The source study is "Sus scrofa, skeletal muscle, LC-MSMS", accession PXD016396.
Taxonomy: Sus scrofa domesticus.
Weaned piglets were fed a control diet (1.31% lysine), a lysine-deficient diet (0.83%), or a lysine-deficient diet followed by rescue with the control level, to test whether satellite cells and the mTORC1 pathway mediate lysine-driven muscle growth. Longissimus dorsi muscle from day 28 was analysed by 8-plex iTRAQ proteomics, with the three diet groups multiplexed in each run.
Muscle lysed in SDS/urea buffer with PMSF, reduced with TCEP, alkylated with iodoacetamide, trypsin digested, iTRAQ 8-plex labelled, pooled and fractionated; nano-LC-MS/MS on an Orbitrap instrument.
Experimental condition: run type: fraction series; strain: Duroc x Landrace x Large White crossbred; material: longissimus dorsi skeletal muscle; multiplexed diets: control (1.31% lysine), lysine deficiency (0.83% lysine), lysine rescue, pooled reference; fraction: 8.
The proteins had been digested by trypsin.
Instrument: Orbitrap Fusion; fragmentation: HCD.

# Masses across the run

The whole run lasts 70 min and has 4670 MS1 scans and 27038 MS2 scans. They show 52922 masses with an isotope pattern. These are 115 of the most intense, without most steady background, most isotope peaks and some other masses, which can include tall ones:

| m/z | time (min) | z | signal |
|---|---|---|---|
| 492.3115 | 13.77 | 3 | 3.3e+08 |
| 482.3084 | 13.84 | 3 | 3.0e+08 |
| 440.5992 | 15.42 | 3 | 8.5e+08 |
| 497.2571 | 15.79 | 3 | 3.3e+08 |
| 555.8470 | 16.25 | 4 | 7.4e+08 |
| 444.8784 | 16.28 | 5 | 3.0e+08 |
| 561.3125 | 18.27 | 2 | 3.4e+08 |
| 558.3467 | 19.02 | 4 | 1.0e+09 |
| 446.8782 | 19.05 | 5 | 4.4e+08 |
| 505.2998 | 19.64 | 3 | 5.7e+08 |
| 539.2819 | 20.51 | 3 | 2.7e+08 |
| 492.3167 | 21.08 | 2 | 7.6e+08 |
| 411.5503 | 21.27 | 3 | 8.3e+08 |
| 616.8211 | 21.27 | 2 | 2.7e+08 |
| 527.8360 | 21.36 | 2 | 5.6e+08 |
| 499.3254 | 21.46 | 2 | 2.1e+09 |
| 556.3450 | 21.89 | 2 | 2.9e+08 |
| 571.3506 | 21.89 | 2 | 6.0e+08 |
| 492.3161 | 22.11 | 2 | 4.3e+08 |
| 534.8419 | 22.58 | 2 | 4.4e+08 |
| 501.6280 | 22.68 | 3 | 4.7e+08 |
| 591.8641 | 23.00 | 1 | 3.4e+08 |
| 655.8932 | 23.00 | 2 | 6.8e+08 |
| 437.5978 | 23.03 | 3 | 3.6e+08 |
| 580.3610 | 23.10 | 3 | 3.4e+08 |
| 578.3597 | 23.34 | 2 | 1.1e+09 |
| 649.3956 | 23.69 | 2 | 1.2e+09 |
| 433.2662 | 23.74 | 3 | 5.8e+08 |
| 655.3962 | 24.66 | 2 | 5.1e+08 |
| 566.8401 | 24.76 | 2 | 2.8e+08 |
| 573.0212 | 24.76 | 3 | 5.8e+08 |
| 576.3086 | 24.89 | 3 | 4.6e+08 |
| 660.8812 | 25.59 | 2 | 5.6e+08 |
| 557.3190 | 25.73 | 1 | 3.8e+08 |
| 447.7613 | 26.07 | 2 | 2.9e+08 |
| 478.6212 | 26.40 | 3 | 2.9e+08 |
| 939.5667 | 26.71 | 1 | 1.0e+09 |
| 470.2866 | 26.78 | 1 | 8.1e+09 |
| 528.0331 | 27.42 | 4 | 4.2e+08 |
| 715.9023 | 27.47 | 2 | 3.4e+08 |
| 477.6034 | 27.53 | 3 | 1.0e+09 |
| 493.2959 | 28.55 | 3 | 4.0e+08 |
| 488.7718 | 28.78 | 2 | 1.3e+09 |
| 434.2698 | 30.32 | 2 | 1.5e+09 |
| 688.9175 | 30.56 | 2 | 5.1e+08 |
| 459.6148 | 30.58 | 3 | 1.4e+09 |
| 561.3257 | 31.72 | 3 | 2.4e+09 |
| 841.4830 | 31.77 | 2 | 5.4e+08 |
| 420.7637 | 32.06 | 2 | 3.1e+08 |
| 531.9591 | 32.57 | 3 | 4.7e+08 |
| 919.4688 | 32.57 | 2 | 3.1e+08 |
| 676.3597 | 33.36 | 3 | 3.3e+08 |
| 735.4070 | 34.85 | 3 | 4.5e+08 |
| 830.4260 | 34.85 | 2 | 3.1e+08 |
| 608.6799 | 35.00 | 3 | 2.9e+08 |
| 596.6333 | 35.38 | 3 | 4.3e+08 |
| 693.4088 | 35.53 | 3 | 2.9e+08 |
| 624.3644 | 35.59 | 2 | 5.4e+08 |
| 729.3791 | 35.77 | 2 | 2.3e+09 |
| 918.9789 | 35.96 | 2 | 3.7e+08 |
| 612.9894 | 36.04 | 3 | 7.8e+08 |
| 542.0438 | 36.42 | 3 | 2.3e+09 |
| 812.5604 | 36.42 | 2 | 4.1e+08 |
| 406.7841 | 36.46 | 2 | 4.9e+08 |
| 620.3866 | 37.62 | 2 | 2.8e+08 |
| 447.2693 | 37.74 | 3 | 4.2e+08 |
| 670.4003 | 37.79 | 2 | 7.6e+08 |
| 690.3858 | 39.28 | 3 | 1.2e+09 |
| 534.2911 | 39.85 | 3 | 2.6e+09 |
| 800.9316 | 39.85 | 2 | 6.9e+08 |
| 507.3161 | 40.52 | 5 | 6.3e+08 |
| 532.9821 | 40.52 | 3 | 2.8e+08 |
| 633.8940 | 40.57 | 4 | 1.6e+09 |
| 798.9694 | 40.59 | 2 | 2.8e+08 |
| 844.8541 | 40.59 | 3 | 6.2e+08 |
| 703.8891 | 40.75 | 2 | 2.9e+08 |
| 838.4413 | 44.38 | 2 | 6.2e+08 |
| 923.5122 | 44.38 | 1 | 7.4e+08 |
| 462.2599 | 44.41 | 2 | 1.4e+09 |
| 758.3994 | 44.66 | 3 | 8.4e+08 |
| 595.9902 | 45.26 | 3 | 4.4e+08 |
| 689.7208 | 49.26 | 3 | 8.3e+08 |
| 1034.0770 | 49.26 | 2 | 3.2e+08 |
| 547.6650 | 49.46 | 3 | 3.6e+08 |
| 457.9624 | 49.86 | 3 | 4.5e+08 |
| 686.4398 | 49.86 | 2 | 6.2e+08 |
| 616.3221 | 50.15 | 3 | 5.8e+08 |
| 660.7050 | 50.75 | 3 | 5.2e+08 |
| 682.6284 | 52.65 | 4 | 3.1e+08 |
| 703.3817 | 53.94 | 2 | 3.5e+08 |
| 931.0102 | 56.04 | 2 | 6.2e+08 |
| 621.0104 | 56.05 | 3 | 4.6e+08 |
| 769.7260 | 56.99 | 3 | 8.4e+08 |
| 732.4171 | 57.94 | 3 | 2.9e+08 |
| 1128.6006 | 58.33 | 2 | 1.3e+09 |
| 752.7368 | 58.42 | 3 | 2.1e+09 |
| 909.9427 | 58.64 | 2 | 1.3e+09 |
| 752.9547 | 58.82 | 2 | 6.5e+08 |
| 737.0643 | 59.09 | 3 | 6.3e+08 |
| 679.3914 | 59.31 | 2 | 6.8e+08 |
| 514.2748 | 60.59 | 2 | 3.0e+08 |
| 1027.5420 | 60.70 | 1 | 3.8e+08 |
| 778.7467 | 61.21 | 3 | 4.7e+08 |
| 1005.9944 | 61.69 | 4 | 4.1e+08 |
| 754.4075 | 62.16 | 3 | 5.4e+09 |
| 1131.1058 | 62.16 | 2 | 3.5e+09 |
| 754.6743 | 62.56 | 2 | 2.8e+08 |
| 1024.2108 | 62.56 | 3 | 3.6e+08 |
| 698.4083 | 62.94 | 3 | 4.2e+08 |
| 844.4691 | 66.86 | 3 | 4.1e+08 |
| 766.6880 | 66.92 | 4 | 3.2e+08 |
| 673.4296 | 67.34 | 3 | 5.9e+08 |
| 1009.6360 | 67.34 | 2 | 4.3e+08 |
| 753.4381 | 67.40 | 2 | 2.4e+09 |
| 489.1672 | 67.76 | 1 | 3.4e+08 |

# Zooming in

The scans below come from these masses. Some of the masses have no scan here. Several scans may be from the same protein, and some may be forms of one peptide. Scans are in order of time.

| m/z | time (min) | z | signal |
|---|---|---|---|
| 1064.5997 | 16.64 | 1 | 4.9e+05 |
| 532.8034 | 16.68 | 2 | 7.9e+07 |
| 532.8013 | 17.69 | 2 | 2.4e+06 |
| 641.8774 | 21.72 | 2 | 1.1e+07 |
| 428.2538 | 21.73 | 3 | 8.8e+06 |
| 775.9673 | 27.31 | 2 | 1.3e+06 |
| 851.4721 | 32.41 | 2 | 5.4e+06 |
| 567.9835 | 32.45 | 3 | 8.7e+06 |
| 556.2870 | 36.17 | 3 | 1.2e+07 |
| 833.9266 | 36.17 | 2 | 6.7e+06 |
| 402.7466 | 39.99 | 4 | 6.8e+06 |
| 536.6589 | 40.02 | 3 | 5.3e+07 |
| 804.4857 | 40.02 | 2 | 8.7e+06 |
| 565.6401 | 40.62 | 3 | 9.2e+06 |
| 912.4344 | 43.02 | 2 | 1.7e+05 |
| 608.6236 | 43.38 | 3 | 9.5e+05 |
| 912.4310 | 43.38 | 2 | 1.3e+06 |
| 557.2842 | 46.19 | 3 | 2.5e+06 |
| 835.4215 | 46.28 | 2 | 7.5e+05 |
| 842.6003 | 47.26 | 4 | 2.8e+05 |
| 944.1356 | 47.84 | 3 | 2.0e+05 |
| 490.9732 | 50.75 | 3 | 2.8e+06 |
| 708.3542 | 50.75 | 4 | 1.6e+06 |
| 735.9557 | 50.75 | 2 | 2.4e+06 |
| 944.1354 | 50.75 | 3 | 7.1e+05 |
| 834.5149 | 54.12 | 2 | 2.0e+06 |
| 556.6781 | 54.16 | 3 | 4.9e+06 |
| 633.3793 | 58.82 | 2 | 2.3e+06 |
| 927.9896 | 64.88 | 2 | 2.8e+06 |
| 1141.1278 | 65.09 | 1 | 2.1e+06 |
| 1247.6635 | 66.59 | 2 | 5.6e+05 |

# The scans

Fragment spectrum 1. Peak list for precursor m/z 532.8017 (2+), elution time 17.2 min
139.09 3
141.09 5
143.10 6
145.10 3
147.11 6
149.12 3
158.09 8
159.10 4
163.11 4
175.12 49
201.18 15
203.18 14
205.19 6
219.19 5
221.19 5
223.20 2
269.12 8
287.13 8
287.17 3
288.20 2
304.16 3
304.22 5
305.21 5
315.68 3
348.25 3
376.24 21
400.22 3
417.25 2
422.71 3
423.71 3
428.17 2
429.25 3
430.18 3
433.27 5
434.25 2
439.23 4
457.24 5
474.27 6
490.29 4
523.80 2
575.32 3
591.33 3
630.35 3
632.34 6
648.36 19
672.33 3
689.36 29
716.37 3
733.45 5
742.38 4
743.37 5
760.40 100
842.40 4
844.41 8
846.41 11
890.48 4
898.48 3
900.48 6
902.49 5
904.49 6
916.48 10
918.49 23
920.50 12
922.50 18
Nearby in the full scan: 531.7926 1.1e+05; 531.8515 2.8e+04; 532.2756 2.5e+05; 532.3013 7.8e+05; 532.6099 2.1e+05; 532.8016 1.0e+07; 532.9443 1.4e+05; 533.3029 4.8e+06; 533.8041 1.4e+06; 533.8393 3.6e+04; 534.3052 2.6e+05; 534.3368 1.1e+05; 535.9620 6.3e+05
Best match: [iTRAQ8plex]-AGGTGLER
Confidence: very high
Ions assigned:
158.09	y1-NH3
175.12	y1
287.13	y2-NH3
304.16	y2
348.25	a1
376.24	b1
400.22	y3-NH3
417.25	y3
433.27	b2
457.24	y4-NH3
474.27	y4
490.29	b3
523.80	precursor-H2O++
575.32	y5
591.33	b4
630.35	b5-H2O
632.34	y6
648.36	b5
672.33	y7-NH3
689.36	y7
890.48	b7

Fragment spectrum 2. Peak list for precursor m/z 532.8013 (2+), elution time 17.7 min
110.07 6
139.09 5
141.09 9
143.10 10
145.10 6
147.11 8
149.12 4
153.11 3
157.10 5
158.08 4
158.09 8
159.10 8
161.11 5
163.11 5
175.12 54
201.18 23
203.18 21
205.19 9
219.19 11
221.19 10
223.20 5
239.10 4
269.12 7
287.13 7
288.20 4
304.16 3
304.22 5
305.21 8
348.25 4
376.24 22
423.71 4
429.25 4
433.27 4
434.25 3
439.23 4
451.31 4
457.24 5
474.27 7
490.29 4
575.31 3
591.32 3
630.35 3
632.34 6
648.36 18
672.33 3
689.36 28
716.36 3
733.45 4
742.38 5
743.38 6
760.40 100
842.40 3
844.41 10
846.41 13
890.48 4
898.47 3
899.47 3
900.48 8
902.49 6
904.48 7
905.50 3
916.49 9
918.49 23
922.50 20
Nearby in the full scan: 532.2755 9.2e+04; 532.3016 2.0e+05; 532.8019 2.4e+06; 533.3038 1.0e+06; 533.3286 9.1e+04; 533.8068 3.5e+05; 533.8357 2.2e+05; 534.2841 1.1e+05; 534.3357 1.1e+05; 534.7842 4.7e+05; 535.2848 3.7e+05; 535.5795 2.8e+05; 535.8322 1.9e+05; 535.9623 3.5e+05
Same precursor as scan 1 and at about the same time. The peaks in common include scan 1's b5, b7, y1, y2, y4, y5, y6 and y7.
Best match: [iTRAQ8plex]-AGGTGLER
Confidence: very high
Ions assigned:
158.09	y1-NH3
175.12	y1
287.13	y2-NH3
304.16	y2
348.25	a1
376.24	b1
433.27	b2
457.24	y4-NH3
474.27	y4
490.29	b3
575.31	y5
630.35	b5-H2O
632.34	y6
648.36	b5
672.33	y7-NH3
689.36	y7
890.48	b7

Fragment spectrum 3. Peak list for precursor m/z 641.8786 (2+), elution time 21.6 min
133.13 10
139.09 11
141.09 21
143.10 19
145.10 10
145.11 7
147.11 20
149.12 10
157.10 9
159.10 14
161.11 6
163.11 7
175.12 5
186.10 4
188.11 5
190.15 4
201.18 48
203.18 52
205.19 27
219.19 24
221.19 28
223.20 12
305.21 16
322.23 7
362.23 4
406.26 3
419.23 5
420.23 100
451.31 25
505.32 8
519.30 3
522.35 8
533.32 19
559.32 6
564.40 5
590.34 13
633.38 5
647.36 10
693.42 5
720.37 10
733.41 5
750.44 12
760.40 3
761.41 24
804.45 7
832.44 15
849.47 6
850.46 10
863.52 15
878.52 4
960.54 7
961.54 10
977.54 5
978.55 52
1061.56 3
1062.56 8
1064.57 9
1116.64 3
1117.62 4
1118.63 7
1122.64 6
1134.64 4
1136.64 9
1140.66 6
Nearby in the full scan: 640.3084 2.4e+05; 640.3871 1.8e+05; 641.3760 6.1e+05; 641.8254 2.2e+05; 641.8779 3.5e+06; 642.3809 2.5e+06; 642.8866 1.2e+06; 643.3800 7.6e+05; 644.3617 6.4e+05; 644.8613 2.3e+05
Best match: [iTRAQ8plex]-DLGGNAK[iTRAQ8plex]
Confidence: very high
Ions assigned:
420.23	b1
451.31	y1
505.32	a2
522.35	y2
533.32	b2
590.34	b3
647.36	b4
693.42	y4
733.41	y5-NH3
750.44	y5
761.41	b5
804.45	a6
832.44	b6
863.52	y6

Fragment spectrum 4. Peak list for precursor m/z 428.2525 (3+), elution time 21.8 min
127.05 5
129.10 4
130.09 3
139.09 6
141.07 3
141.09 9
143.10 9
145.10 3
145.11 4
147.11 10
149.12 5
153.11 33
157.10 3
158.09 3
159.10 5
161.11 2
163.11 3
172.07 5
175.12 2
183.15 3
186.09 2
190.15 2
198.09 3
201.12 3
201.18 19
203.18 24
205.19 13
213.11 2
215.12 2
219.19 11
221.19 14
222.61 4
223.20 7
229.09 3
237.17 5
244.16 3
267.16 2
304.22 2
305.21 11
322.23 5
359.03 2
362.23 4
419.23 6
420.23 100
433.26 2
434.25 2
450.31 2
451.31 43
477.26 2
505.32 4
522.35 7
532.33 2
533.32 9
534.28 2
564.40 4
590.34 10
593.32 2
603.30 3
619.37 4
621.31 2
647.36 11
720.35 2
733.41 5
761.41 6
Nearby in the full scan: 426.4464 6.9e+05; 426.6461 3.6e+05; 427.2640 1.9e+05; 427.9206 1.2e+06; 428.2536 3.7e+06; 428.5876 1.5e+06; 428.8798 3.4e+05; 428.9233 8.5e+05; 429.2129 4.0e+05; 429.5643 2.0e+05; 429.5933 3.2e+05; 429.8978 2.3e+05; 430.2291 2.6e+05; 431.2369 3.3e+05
Same neutral mass as scan 3, in a different charge state and at about the same time. The peaks in common include scan 3's b1, b2, b3, b4, b5, y1 and y2.
Best match: [iTRAQ8plex]-DLGGNAK[iTRAQ8plex]
Confidence: very high
Ions assigned:
158.09	internal-NA-CO
172.07	internal-GN
186.09	internal-NA
229.09	internal-GGN
420.23	b1
451.31	y1
505.32	a2
522.35	y2
533.32	b2
590.34	b3
619.37	y3-NH3
647.36	b4
733.41	y5-NH3
761.41	b5

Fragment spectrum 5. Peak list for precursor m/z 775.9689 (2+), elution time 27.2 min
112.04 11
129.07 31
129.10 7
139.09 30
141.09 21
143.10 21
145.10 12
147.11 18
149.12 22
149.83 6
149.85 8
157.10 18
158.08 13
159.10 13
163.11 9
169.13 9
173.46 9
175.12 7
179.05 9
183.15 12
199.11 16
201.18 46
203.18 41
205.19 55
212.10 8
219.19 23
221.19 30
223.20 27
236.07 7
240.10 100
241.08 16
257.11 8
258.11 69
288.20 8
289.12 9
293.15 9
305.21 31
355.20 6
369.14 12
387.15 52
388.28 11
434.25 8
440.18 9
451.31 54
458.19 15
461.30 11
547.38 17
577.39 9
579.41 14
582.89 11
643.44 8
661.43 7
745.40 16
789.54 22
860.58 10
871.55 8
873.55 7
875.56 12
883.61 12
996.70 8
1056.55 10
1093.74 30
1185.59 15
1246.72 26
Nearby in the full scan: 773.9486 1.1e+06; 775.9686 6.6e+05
Best match: [Acetyl]-SQEAPIK[iTRAQ8plex]K[iTRAQ8plex]
Confidence: very high
Ions assigned:
240.10	b2-H2O
241.08	b2-NH3
258.11	b2
369.14	b3-H2O
387.15	b3
440.18	b4-H2O
451.31	y1
458.19	b4
547.38	y4++
582.89	y5++
643.44	internal-PIK[iTRAQ8plex]
883.61	y2
996.70	y3
1093.74	y4

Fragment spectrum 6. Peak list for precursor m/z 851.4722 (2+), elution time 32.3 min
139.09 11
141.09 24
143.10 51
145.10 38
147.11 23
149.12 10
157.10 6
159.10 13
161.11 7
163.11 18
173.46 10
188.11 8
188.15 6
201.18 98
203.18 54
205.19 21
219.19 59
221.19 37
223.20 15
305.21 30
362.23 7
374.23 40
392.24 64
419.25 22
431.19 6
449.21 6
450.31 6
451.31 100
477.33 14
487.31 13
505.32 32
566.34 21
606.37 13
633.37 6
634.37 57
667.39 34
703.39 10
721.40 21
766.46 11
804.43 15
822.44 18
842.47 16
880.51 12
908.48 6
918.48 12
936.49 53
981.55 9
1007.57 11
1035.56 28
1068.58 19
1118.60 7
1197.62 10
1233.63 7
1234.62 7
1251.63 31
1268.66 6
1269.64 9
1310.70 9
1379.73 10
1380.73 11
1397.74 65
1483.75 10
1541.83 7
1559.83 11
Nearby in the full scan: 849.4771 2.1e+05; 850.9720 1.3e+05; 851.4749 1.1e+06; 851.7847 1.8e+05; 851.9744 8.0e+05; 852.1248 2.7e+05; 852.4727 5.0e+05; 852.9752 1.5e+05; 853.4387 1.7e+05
Best match: [iTRAQ8plex]-SLESTNVTDK[iTRAQ8plex]
Confidence: very high
Ions assigned:
305.21	intact tag
392.24	b1
451.31	y1
477.33	a2
487.31	b2-H2O
505.32	b2
566.34	y2
606.37	a3
634.37	b3
667.39	y3
703.39	b4-H2O
721.40	b4
766.46	y4
804.43	b5-H2O
822.44	b5
842.47	precursor-H2O++
880.51	y5
918.48	b6-H2O
936.49	b6
981.55	y6
1035.56	b7
1068.58	y7
1118.60	b8-H2O
1197.62	y8
1233.63	b9-H2O
1234.62	b9-NH3
1251.63	b9
1310.70	y9

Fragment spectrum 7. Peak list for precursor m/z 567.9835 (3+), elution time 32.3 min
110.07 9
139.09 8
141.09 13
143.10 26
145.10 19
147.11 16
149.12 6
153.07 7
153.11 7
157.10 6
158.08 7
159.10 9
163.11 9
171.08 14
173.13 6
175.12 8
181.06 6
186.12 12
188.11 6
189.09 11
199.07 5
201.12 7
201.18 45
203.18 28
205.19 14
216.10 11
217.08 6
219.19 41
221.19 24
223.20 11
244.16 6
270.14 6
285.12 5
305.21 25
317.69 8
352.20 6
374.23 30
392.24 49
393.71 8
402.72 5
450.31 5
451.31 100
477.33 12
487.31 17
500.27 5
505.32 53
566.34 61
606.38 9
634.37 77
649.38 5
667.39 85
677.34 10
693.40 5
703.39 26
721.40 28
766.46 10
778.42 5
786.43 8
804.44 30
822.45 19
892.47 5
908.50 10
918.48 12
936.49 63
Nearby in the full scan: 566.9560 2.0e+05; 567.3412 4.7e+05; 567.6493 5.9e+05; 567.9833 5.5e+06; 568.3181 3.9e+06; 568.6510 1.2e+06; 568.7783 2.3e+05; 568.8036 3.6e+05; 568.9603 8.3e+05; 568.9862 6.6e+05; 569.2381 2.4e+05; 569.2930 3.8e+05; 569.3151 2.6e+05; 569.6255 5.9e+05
The same neutral mass as scan 6, in a different charge state and at about the same time. The peaks in common include that scan's b3, b4, b5, b6, y1, y2, y3 and y4.
Best match: [iTRAQ8plex]-SLESTNVTDK[iTRAQ8plex]
Confidence: very high
Ions assigned:
171.08	internal-ST-H2O
189.09	internal-ST
199.07	internal-ES-H2O
216.10	internal-TN
217.08	internal-ES
392.24	b1
451.31	y1
477.33	a2
487.31	b2-H2O
505.32	b2
566.34	y2
606.38	a3
634.37	b3
649.38	y3-H2O
667.39	y3
693.40	a4
703.39	b4-H2O
721.40	b4
766.46	y4
804.44	b5-H2O
822.45	b5
908.50	a6
918.48	b6-H2O
936.49	b6

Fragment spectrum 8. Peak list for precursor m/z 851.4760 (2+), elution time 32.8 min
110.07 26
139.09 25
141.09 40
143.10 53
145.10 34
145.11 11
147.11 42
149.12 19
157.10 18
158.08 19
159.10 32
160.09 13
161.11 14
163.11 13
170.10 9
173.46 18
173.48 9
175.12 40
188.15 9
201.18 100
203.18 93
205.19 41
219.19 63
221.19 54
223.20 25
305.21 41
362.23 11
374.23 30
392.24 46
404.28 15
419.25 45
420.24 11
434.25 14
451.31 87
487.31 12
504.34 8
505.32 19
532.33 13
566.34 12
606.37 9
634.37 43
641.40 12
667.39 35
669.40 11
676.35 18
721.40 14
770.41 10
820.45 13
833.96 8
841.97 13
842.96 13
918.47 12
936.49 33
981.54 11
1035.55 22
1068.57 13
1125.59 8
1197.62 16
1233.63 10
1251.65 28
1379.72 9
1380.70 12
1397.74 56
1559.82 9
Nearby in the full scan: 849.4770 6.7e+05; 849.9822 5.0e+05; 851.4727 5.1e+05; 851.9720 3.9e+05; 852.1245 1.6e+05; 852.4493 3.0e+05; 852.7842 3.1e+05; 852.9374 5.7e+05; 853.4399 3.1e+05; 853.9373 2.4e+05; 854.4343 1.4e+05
Same precursor as scan 6 and at about the same time. Shared peaks include scan 6's b6, b7, y1, y2, y3, y6, y7 and y8.
Best match: [iTRAQ8plex]-SLESTNVTDK[iTRAQ8plex]
Confidence: very high
Ions assigned:
392.24	b1
451.31	y1
505.32	b2
566.34	y2
606.37	a3
634.37	b3
667.39	y3
721.40	b4
842.96	precursor-NH3++
918.47	b6-H2O
936.49	b6
981.54	y6
1035.55	b7
1068.57	y7
1197.62	y8
1233.63	b9-H2O

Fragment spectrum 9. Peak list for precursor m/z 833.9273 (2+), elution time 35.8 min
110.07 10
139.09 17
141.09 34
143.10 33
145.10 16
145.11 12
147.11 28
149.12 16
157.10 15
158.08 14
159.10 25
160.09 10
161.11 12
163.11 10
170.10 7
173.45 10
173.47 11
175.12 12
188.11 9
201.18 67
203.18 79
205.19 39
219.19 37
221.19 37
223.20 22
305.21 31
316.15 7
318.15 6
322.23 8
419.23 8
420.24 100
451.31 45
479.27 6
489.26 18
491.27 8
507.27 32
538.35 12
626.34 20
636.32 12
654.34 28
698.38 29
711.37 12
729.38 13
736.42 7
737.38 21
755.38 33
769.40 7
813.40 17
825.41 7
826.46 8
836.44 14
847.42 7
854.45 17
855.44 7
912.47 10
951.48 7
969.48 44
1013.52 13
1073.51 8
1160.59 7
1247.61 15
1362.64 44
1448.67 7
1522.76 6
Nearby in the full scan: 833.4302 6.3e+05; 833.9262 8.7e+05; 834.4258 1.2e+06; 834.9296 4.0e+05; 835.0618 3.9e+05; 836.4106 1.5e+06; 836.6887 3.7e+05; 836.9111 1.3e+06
Best match: [iTRAQ8plex]-N[Deamidated]SFTVDC[Carbamidomethyl]SK[iTRAQ8plex]
Confidence: very high
Ions assigned:
316.15	internal-TVD
420.24	b1
451.31	y1
479.27	a2
489.26	b2-H2O
507.27	b2
538.35	y2
626.34	a3
636.32	b3-H2O
654.34	b3
698.38	y3
737.38	b4-H2O
755.38	b4
813.40	y4
825.41	precursor-NH3++
826.46	a5
836.44	b5-H2O
854.45	b5
912.47	y5
951.48	b6-H2O
969.48	b6
1013.52	y6
1160.59	y7
1247.61	y8

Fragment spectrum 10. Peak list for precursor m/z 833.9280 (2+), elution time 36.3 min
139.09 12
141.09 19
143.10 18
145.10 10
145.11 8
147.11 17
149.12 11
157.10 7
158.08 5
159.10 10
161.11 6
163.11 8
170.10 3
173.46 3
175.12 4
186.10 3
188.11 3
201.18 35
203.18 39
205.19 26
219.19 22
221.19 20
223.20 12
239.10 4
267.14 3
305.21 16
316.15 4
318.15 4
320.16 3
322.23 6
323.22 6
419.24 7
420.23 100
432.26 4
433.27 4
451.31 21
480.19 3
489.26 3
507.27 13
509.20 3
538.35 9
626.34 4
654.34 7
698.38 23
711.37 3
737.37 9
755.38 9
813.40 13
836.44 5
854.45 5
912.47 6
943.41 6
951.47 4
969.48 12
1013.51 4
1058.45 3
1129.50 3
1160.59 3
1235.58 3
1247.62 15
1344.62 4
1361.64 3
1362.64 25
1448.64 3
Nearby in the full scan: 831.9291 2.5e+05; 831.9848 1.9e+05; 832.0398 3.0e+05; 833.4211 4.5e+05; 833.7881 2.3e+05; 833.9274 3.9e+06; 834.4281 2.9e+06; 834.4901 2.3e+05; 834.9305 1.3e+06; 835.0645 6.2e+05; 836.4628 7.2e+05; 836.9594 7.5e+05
Same precursor as scan 9. Recurring here: scan 9's y1, y2, y3, y4, y5, y6, y7 and y8.
Best match: [iTRAQ8plex]-N[Deamidated]SFTVDC[Carbamidomethyl]SK[iTRAQ8plex]
Confidence: very high
Ions assigned:
420.23	b1
451.31	y1
489.26	b2-H2O
507.27	b2
538.35	y2
626.34	a3
654.34	b3
698.38	y3
737.37	b4-H2O
755.38	b4
813.40	y4
836.44	b5-H2O
854.45	b5
912.47	y5
951.47	b6-H2O
969.48	b6
1013.51	y6
1129.50	b7
1160.59	y7
1247.62	y8

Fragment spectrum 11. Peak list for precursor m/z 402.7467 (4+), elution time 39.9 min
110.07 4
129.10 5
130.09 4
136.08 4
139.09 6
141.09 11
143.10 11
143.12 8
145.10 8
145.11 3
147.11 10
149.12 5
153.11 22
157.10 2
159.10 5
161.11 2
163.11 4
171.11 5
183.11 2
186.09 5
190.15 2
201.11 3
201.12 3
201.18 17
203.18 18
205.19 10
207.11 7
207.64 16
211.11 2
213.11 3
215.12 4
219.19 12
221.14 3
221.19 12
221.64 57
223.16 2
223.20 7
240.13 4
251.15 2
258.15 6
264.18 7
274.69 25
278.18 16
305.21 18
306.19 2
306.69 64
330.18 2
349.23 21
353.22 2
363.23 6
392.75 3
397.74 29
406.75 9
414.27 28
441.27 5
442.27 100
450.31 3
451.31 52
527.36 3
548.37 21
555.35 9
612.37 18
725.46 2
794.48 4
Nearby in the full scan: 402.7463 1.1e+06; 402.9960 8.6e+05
Best match: [iTRAQ8plex]-HIGISFTPK[iTRAQ8plex]
Confidence: very high
Ions assigned:
110.07	immonium H
143.12	internal-IG-CO
171.11	internal-IG
221.64	b1++
240.13	internal-GIS-H2O
258.15	internal-GIS
274.69	y2++
278.18	b2++
305.21	intact tag
306.69	b3++
363.23	b4++
397.74	b5-H2O++
406.75	b5++
414.27	a1
442.27	b1
451.31	y1
527.36	a2
548.37	y2
555.35	b2
612.37	b3
725.46	b4
794.48	b5-H2O

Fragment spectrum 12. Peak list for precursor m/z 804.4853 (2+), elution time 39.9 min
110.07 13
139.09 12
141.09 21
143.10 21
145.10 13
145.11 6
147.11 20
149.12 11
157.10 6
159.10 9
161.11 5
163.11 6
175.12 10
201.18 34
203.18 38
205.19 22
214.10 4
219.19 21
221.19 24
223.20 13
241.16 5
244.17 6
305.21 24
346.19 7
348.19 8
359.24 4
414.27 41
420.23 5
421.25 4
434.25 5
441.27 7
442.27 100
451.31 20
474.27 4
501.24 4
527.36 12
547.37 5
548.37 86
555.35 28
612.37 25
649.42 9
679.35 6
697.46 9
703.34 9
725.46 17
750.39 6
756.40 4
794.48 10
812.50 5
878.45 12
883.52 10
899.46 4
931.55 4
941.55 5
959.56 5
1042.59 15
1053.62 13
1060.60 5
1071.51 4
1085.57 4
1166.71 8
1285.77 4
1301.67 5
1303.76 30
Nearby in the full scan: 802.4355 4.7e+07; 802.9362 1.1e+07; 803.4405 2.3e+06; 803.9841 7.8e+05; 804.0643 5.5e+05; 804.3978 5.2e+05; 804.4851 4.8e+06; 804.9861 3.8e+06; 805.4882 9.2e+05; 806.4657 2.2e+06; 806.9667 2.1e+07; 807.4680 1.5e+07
Same neutral mass as scan 11, in a different charge state and at about the same time. Recurring here: scan 11's b1, b2, b3, b4, y1 and y2.
Best match: [iTRAQ8plex]-HIGISFTPK[iTRAQ8plex]
Confidence: very high
Ions assigned:
110.07	immonium H
414.27	a1
442.27	b1
451.31	y1
527.36	a2
548.37	y2
555.35	b2
612.37	b3
697.46	a4
725.46	b4
794.48	b5-H2O
812.50	b5
883.52	y5
931.55	a6
941.55	b6-H2O
959.56	b6
1042.59	b7-H2O
1053.62	y7
1060.60	b7
1166.71	y8

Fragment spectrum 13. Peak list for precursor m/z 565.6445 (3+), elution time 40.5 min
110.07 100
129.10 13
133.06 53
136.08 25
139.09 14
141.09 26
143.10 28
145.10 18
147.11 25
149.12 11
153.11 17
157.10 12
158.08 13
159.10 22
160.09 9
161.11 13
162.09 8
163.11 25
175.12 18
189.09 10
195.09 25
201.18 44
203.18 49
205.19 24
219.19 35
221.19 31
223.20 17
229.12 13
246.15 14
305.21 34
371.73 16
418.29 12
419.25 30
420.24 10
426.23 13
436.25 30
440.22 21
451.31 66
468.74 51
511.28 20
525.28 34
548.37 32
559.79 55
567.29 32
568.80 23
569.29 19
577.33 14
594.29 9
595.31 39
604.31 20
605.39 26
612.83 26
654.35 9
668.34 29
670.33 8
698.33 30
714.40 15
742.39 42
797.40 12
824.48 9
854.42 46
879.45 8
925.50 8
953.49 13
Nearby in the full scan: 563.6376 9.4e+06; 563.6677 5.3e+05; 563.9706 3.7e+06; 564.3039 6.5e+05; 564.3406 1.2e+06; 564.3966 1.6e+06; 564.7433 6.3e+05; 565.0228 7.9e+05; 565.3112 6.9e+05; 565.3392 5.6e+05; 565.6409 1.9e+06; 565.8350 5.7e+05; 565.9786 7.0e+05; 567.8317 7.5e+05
Best match: [iTRAQ8plex]-MMMVGVHGPK[iTRAQ8plex]
Confidence: very high
Ions assigned:
110.07	immonium H
371.73	y4++
436.25	b1
451.31	y1
548.37	y2
567.29	b2
605.39	y3
670.33	a3
698.33	b3
797.40	b4
824.48	y5-NH3
854.42	b5
953.49	b6

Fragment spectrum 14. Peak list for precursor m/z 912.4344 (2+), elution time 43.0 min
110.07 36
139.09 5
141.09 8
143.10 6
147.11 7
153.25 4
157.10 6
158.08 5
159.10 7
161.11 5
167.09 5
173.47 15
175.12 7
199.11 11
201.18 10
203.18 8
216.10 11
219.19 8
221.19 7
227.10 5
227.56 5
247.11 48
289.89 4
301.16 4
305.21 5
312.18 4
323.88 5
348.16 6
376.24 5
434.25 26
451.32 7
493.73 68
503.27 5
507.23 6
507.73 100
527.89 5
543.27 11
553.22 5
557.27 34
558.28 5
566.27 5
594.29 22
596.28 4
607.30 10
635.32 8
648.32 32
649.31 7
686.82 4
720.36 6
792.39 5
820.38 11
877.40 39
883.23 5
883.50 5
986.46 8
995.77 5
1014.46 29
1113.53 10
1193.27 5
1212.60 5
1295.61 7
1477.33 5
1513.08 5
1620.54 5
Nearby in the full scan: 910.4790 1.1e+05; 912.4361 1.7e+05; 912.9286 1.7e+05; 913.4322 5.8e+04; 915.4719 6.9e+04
Best match: [iTRAQ8plex]-EC[Carbamidomethyl]PEGHVVTYTPM
Confidence: very high
Ions assigned:
110.07	immonium H
199.11	internal-TP
227.10	internal-PE
247.11	y2
348.16	y3
434.25	b1
493.73	y9-H2O++
507.73	b6++
557.27	b7++
594.29	b2
648.32	b9-H2O++
686.82	y12-H2O++
792.39	y7-H2O
820.38	b4
877.40	b5
986.46	y9-H2O
1014.46	b6
1113.53	b7
1212.60	b8

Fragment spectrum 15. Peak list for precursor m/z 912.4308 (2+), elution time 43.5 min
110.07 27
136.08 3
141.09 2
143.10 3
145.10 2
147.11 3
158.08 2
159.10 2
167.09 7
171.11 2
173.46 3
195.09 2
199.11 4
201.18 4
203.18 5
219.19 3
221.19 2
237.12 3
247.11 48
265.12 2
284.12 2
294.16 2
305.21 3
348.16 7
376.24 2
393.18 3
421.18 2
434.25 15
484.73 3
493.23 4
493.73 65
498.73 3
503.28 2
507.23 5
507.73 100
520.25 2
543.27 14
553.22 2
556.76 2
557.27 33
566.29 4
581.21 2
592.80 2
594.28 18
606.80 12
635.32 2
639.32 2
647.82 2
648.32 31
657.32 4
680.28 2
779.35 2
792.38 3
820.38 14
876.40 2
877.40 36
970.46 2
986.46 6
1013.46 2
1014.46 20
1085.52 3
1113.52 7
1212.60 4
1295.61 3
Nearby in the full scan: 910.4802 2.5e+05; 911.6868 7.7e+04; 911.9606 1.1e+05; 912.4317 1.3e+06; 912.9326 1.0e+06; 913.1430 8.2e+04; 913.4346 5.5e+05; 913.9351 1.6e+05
Same precursor as scan 14 and at about the same time. The peaks in common include scan 14's b5, b6, b6++, b7, b7++, b8, y2 and y3.
Best match: [iTRAQ8plex]-EC[Carbamidomethyl]PEGHVVTYTPM
Confidence: very high
Ions assigned:
110.07	immonium H
136.08	immonium Y
167.09	internal-GH-CO
171.11	internal-TP-CO
195.09	internal-GH
199.11	internal-TP
237.12	internal-TY-CO
247.11	y2
265.12	internal-TY
284.12	internal-PEG
294.16	internal-GHV
348.16	y3
421.18	internal-PEGH
434.25	b1
493.73	y9-H2O++
498.73	b6-H2O++
507.73	b6++
520.25	internal-PEGHV
557.27	b7++
566.29	a2
594.28	b2
606.80	b8++
648.32	b9-H2O++
657.32	b9++
792.38	a4
820.38	b4
877.40	b5
986.46	a6
1014.46	b6
1113.52	b7
1212.60	b8

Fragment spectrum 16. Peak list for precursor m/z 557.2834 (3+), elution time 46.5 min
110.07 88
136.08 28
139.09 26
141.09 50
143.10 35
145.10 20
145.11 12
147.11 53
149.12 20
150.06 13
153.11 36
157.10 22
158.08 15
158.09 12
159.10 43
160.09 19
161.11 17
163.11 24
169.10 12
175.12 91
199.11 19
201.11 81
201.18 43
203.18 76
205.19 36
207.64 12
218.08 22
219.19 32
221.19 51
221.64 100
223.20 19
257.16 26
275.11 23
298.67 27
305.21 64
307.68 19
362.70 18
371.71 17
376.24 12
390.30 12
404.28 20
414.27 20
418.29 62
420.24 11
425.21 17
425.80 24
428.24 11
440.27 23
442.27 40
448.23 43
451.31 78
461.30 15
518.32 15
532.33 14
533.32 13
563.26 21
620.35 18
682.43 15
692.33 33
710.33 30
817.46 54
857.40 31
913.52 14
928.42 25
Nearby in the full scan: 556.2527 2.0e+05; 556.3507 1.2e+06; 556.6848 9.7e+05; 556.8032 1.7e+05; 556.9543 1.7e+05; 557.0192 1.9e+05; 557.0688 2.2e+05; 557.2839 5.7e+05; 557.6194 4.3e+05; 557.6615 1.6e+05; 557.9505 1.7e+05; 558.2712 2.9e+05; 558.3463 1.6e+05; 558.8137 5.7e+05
Best match: [iTRAQ8plex]-HATQAFFDC[Carbamidomethyl]LR
Confidence: very high
Ions assigned:
110.07	immonium H
158.09	y1-NH3
175.12	y1
221.64	b1++
257.16	b2++
298.67	b3-H2O++
307.68	b3++
362.70	b4-H2O++
371.71	b4++
414.27	a1
442.27	b1
448.23	y3
563.26	y4
710.33	y5
857.40	y6
928.42	y7

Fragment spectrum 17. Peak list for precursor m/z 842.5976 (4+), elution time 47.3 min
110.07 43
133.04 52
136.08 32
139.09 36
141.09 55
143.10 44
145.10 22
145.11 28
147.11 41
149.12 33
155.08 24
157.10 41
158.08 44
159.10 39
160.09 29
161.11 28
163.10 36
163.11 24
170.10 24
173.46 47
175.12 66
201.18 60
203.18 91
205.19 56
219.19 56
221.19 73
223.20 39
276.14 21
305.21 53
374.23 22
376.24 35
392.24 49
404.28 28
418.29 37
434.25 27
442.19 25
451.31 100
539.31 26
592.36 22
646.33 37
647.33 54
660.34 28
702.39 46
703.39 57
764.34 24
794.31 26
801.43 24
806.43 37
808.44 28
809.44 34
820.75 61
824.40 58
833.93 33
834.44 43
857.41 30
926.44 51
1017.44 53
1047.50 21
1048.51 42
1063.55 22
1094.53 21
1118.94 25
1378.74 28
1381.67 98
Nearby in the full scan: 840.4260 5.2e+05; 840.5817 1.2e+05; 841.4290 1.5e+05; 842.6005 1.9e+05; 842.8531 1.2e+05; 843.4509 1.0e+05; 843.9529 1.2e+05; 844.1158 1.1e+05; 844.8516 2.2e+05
Best match: [iTRAQ8plex]-SFSC[Carbamidomethyl]AC[Carbamidomethyl]LPGYAGDGHQC[Carbamidomethyl]ADVDEC[Carbamidomethyl]SENR picked at isotope +1
Confidence: high
Ions assigned:
110.07	immonium H
133.04	immonium C(cam)
136.08	immonium Y
175.12	y1
392.24	b1
539.31	b2
794.31	y6
857.41	b5
1017.44	b6
1118.94	y20++

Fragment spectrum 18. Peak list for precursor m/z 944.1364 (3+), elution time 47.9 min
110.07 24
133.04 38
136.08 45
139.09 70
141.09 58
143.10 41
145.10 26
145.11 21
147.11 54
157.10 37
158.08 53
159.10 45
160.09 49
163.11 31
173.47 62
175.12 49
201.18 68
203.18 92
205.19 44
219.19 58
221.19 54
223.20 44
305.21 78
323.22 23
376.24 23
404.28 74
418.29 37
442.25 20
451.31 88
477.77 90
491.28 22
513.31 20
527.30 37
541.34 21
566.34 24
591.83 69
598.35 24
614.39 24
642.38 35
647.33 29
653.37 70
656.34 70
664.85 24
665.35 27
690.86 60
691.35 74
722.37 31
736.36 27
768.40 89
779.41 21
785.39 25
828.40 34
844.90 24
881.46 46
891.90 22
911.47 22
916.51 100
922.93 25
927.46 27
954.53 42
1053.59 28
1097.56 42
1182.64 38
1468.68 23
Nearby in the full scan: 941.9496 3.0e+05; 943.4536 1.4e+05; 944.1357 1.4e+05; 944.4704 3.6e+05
Best match: [iTRAQ8plex]-VHTPSGAVEEC[Carbamidomethyl]YVSELDSDK[iTRAQ8plex]
Confidence: very high
Ions assigned:
110.07	immonium H
133.04	immonium C(cam)
136.08	immonium Y
404.28	b1
442.25	b6++
451.31	y1
477.77	b7++
527.30	b8++
541.34	b2
566.34	y2
591.83	b9++
614.39	a3
642.38	b3
647.33	b10-H2O++
653.37	y3
656.34	b10++
736.36	b11++
768.40	y4
954.53	b7
1053.59	b8
1097.56	y7
1182.64	b9

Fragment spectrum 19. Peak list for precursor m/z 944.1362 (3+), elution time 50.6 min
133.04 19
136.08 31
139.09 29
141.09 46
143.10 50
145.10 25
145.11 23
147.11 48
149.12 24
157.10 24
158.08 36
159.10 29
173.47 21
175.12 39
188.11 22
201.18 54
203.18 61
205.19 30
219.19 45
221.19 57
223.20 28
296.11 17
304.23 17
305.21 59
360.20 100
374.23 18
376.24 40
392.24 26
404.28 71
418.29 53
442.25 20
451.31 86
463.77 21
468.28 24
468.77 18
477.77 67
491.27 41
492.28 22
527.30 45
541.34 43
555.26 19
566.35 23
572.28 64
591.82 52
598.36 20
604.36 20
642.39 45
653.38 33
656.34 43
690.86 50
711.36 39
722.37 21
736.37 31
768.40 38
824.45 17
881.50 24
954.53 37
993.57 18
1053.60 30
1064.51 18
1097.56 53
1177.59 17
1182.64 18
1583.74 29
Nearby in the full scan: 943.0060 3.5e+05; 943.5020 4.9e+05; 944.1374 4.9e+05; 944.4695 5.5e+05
The same precursor as scan 18, but 3 min later. Shared peaks include scan 18's b9++, b10++, b11++, y1, y2, y3, y4 and y7.
Best match: [iTRAQ8plex]-VHTPSGAVEEC[Carbamidomethyl]YVSELDSDK[iTRAQ8plex]
Confidence: very high
Ions assigned:
133.04	immonium C(cam)
136.08	immonium Y
404.28	b1
442.25	b6++
451.31	y1
468.77	b7-H2O++
477.77	b7++
527.30	b8++
541.34	b2
566.35	y2
591.82	b9++
642.39	b3
653.38	y3
656.34	b10++
736.37	b11++
768.40	y4
881.50	y5
954.53	b7
1053.60	b8
1097.56	y7
1182.64	b9

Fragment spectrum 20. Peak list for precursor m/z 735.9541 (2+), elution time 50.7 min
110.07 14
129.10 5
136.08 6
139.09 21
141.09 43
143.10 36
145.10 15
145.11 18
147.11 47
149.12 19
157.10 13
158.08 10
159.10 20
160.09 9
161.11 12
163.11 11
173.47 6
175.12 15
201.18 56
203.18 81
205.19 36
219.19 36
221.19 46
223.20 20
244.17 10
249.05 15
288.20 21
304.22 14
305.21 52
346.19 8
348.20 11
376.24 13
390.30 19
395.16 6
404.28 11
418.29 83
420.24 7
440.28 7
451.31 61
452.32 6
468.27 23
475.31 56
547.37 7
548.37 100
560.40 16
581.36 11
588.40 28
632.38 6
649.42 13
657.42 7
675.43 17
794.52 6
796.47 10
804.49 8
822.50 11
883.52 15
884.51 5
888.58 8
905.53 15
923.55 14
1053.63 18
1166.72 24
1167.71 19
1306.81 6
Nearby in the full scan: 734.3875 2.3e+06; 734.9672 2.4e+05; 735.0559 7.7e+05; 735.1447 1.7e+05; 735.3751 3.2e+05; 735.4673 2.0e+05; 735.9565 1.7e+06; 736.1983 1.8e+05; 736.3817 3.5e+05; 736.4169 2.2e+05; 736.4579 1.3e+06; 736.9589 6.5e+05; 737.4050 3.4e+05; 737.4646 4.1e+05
Relative to scan 12, this peptide measures about 137.06 Da lighter. Recurring here: that scan's y1, y2, y5 and y7. Shifted by that mass: scan 12's b2 to 418.29 (b1 here), b3 to 475.31 (b2 here), b4 to 588.40 (b3 here), b5 to 675.43 (b4 here), b6 to 822.50 (b5 here).
Best match: [iTRAQ8plex]-IGISFTPK[iTRAQ8plex]
Confidence: very high
Ions assigned:
390.30	a1
418.29	b1
451.31	y1
475.31	b2
548.37	y2
560.40	a3
588.40	b3
632.38	y3-NH3
649.42	y3
657.42	b4-H2O
675.43	b4
804.49	b5-H2O
822.50	b5
883.52	y5
905.53	b6-H2O
923.55	b6
1053.63	y7

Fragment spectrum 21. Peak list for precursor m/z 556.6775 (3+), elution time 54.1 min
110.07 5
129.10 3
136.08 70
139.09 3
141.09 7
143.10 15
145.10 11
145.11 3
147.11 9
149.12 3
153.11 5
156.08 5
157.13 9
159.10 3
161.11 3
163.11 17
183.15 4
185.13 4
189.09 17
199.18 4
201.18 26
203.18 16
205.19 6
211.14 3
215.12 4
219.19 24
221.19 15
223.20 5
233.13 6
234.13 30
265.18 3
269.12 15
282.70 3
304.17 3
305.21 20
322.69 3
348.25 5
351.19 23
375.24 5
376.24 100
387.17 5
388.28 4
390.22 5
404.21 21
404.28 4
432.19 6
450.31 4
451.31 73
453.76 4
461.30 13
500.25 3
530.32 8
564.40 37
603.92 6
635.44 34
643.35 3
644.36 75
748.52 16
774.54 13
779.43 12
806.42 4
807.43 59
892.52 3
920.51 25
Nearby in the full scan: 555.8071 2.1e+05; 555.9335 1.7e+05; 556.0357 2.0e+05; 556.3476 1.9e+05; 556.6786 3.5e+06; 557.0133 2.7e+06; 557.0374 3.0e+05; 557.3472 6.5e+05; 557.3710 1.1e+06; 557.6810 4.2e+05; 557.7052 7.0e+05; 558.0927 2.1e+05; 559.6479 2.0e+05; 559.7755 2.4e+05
Best match: [iTRAQ8plex]-APGNYLIAIK[iTRAQ8plex]
Confidence: very high
Ions assigned:
136.08	immonium Y
157.13	internal-IA-CO
185.13	internal-IA
269.12	internal-PGN
282.70	y2++
348.25	a1
376.24	b1
432.19	internal-PGNY
451.31	y1
530.32	b3
564.40	y2
635.44	y3
644.36	b4
748.52	y4
779.43	a5
807.43	b5
892.52	a6
920.51	b6

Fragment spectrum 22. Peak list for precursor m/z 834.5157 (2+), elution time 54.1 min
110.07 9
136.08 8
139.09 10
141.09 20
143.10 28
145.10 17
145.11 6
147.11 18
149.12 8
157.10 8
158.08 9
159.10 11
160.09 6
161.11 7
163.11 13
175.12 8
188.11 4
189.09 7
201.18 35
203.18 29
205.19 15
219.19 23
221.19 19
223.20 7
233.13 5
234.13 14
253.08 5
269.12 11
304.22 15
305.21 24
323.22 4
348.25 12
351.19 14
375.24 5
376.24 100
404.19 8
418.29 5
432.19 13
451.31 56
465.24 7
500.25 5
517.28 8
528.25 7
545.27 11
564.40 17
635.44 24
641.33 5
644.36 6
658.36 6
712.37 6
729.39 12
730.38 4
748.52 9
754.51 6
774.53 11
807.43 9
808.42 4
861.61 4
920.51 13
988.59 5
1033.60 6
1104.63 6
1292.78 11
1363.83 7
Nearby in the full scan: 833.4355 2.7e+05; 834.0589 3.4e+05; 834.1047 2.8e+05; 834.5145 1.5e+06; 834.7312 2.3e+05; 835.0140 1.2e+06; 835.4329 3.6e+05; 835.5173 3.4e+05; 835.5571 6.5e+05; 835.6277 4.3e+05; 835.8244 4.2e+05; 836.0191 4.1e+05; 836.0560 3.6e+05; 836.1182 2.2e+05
Same neutral mass as scan 21, at another charge and at about the same time. The peaks in common include scan 21's b1, b4, b5, b6, y1, y2, y3 and y4.
Best match: [iTRAQ8plex]-APGNYLIAIK[iTRAQ8plex]
Confidence: very high
Ions assigned:
136.08	immonium Y
269.12	internal-PGN
348.25	a1
376.24	b1
432.19	internal-PGNY
451.31	y1
545.27	internal-PGNYL
564.40	y2
635.44	y3
644.36	b4
748.52	y4
807.43	b5
861.61	y5
920.51	b6
1033.60	b7
1104.63	b8
1292.78	y9

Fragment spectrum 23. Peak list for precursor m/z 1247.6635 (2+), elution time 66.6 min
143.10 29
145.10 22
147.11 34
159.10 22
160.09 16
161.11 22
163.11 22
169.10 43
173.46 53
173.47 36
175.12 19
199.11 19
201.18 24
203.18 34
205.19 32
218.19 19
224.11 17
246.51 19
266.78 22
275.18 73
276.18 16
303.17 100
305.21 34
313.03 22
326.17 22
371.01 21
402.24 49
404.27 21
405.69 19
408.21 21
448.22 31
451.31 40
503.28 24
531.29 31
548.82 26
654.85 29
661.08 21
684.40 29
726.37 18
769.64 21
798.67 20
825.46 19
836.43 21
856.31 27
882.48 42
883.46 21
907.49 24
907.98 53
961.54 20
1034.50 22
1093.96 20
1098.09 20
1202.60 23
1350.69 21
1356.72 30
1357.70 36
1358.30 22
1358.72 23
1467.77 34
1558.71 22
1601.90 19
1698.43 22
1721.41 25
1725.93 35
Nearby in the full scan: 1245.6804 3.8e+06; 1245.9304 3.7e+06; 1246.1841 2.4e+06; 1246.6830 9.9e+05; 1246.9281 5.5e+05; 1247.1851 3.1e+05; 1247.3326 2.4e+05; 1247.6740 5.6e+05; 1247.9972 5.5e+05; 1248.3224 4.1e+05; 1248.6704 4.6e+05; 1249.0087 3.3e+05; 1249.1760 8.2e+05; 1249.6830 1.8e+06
Best match: no confident match

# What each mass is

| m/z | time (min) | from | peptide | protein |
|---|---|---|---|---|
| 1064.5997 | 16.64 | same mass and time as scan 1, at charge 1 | [iTRAQ8plex]-AGGTGLER | FLNC |
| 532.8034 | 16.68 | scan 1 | [iTRAQ8plex]-AGGTGLER | FLNC |
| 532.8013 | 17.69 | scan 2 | [iTRAQ8plex]-AGGTGLER | FLNC |
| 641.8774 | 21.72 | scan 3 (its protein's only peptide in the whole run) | [iTRAQ8plex]-DLGGNAK[iTRAQ8plex] | IDH3A (rests on one peptide) |
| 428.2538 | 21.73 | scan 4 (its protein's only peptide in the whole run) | [iTRAQ8plex]-DLGGNAK[iTRAQ8plex] | IDH3A (rests on one peptide) |
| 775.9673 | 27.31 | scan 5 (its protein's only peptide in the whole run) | [Acetyl]-SQEAPIK[iTRAQ8plex]K[iTRAQ8plex] | Musculoskeletal embryonic nuclear protein 1 (A0A8D1GD27) (rests on one peptide) |
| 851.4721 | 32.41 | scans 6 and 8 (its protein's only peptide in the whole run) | [iTRAQ8plex]-SLESTNVTDK[iTRAQ8plex] | CSRP3 (rests on one peptide) |
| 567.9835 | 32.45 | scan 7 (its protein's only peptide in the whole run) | [iTRAQ8plex]-SLESTNVTDK[iTRAQ8plex] | CSRP3 (rests on one peptide) |
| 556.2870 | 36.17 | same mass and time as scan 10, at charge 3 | [iTRAQ8plex]-N[Deamidated]SFTVDC[Carbamidomethyl]SK[iTRAQ8plex] | FLNC |
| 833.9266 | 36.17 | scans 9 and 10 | [iTRAQ8plex]-N[Deamidated]SFTVDC[Carbamidomethyl]SK[iTRAQ8plex] | FLNC |
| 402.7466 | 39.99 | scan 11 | [iTRAQ8plex]-HIGISFTPK[iTRAQ8plex] | FLNC |
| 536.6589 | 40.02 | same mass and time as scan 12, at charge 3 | [iTRAQ8plex]-HIGISFTPK[iTRAQ8plex] | FLNC |
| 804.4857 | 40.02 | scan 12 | [iTRAQ8plex]-HIGISFTPK[iTRAQ8plex] | FLNC |
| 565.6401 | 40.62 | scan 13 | [iTRAQ8plex]-MMMVGVHGPK[iTRAQ8plex] | FLNC |
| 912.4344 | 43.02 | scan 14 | [iTRAQ8plex]-EC[Carbamidomethyl]PEGHVVTYTPM | FLNC |
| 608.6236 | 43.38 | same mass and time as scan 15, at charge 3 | [iTRAQ8plex]-EC[Carbamidomethyl]PEGHVVTYTPM | FLNC |
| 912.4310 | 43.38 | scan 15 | [iTRAQ8plex]-EC[Carbamidomethyl]PEGHVVTYTPM | FLNC |
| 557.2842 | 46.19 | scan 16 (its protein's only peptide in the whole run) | [iTRAQ8plex]-HATQAFFDC[Carbamidomethyl]LR | DHRS7B (rests on one peptide) |
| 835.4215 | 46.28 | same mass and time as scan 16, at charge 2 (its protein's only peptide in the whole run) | [iTRAQ8plex]-HATQAFFDC[Carbamidomethyl]LR | DHRS7B (rests on one peptide) |
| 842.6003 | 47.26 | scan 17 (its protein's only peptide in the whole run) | [iTRAQ8plex]-SFSC[Carbamidomethyl]AC[Carbamidomethyl]LPGYAGDGHQC[Carbamidomethyl]ADVDEC[Carbamidomethyl]SENR picked at isotope +1 | NID2 (rests on one peptide) |
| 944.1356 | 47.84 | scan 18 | [iTRAQ8plex]-VHTPSGAVEEC[Carbamidomethyl]YVSELDSDK[iTRAQ8plex] | FLNC |
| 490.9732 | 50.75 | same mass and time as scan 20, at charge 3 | [iTRAQ8plex]-IGISFTPK[iTRAQ8plex] | FLNC |
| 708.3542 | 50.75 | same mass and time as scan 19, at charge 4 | [iTRAQ8plex]-VHTPSGAVEEC[Carbamidomethyl]YVSELDSDK[iTRAQ8plex] | FLNC |
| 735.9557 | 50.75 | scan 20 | [iTRAQ8plex]-IGISFTPK[iTRAQ8plex] | FLNC |
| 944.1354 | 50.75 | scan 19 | [iTRAQ8plex]-VHTPSGAVEEC[Carbamidomethyl]YVSELDSDK[iTRAQ8plex] | FLNC |
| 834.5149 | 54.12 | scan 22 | [iTRAQ8plex]-APGNYLIAIK[iTRAQ8plex] | FLNC |
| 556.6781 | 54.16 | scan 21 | [iTRAQ8plex]-APGNYLIAIK[iTRAQ8plex] | FLNC |
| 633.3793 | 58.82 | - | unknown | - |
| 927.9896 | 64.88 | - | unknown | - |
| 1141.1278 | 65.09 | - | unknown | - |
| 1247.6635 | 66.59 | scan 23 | unknown | - |

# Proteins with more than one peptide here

- Scans 1, 2, 9, 10, 11, 12, 13, 14, 15, 18, 19, 20, 21 and 22: 8 peptides of Filamin C (FLNC, A0A8D0QL10). These scans cover residues 2016-2024, 2335-2342, 2460-2479, 2570-2592, 2670-2678 and 2683-2692 of its 2741 residues.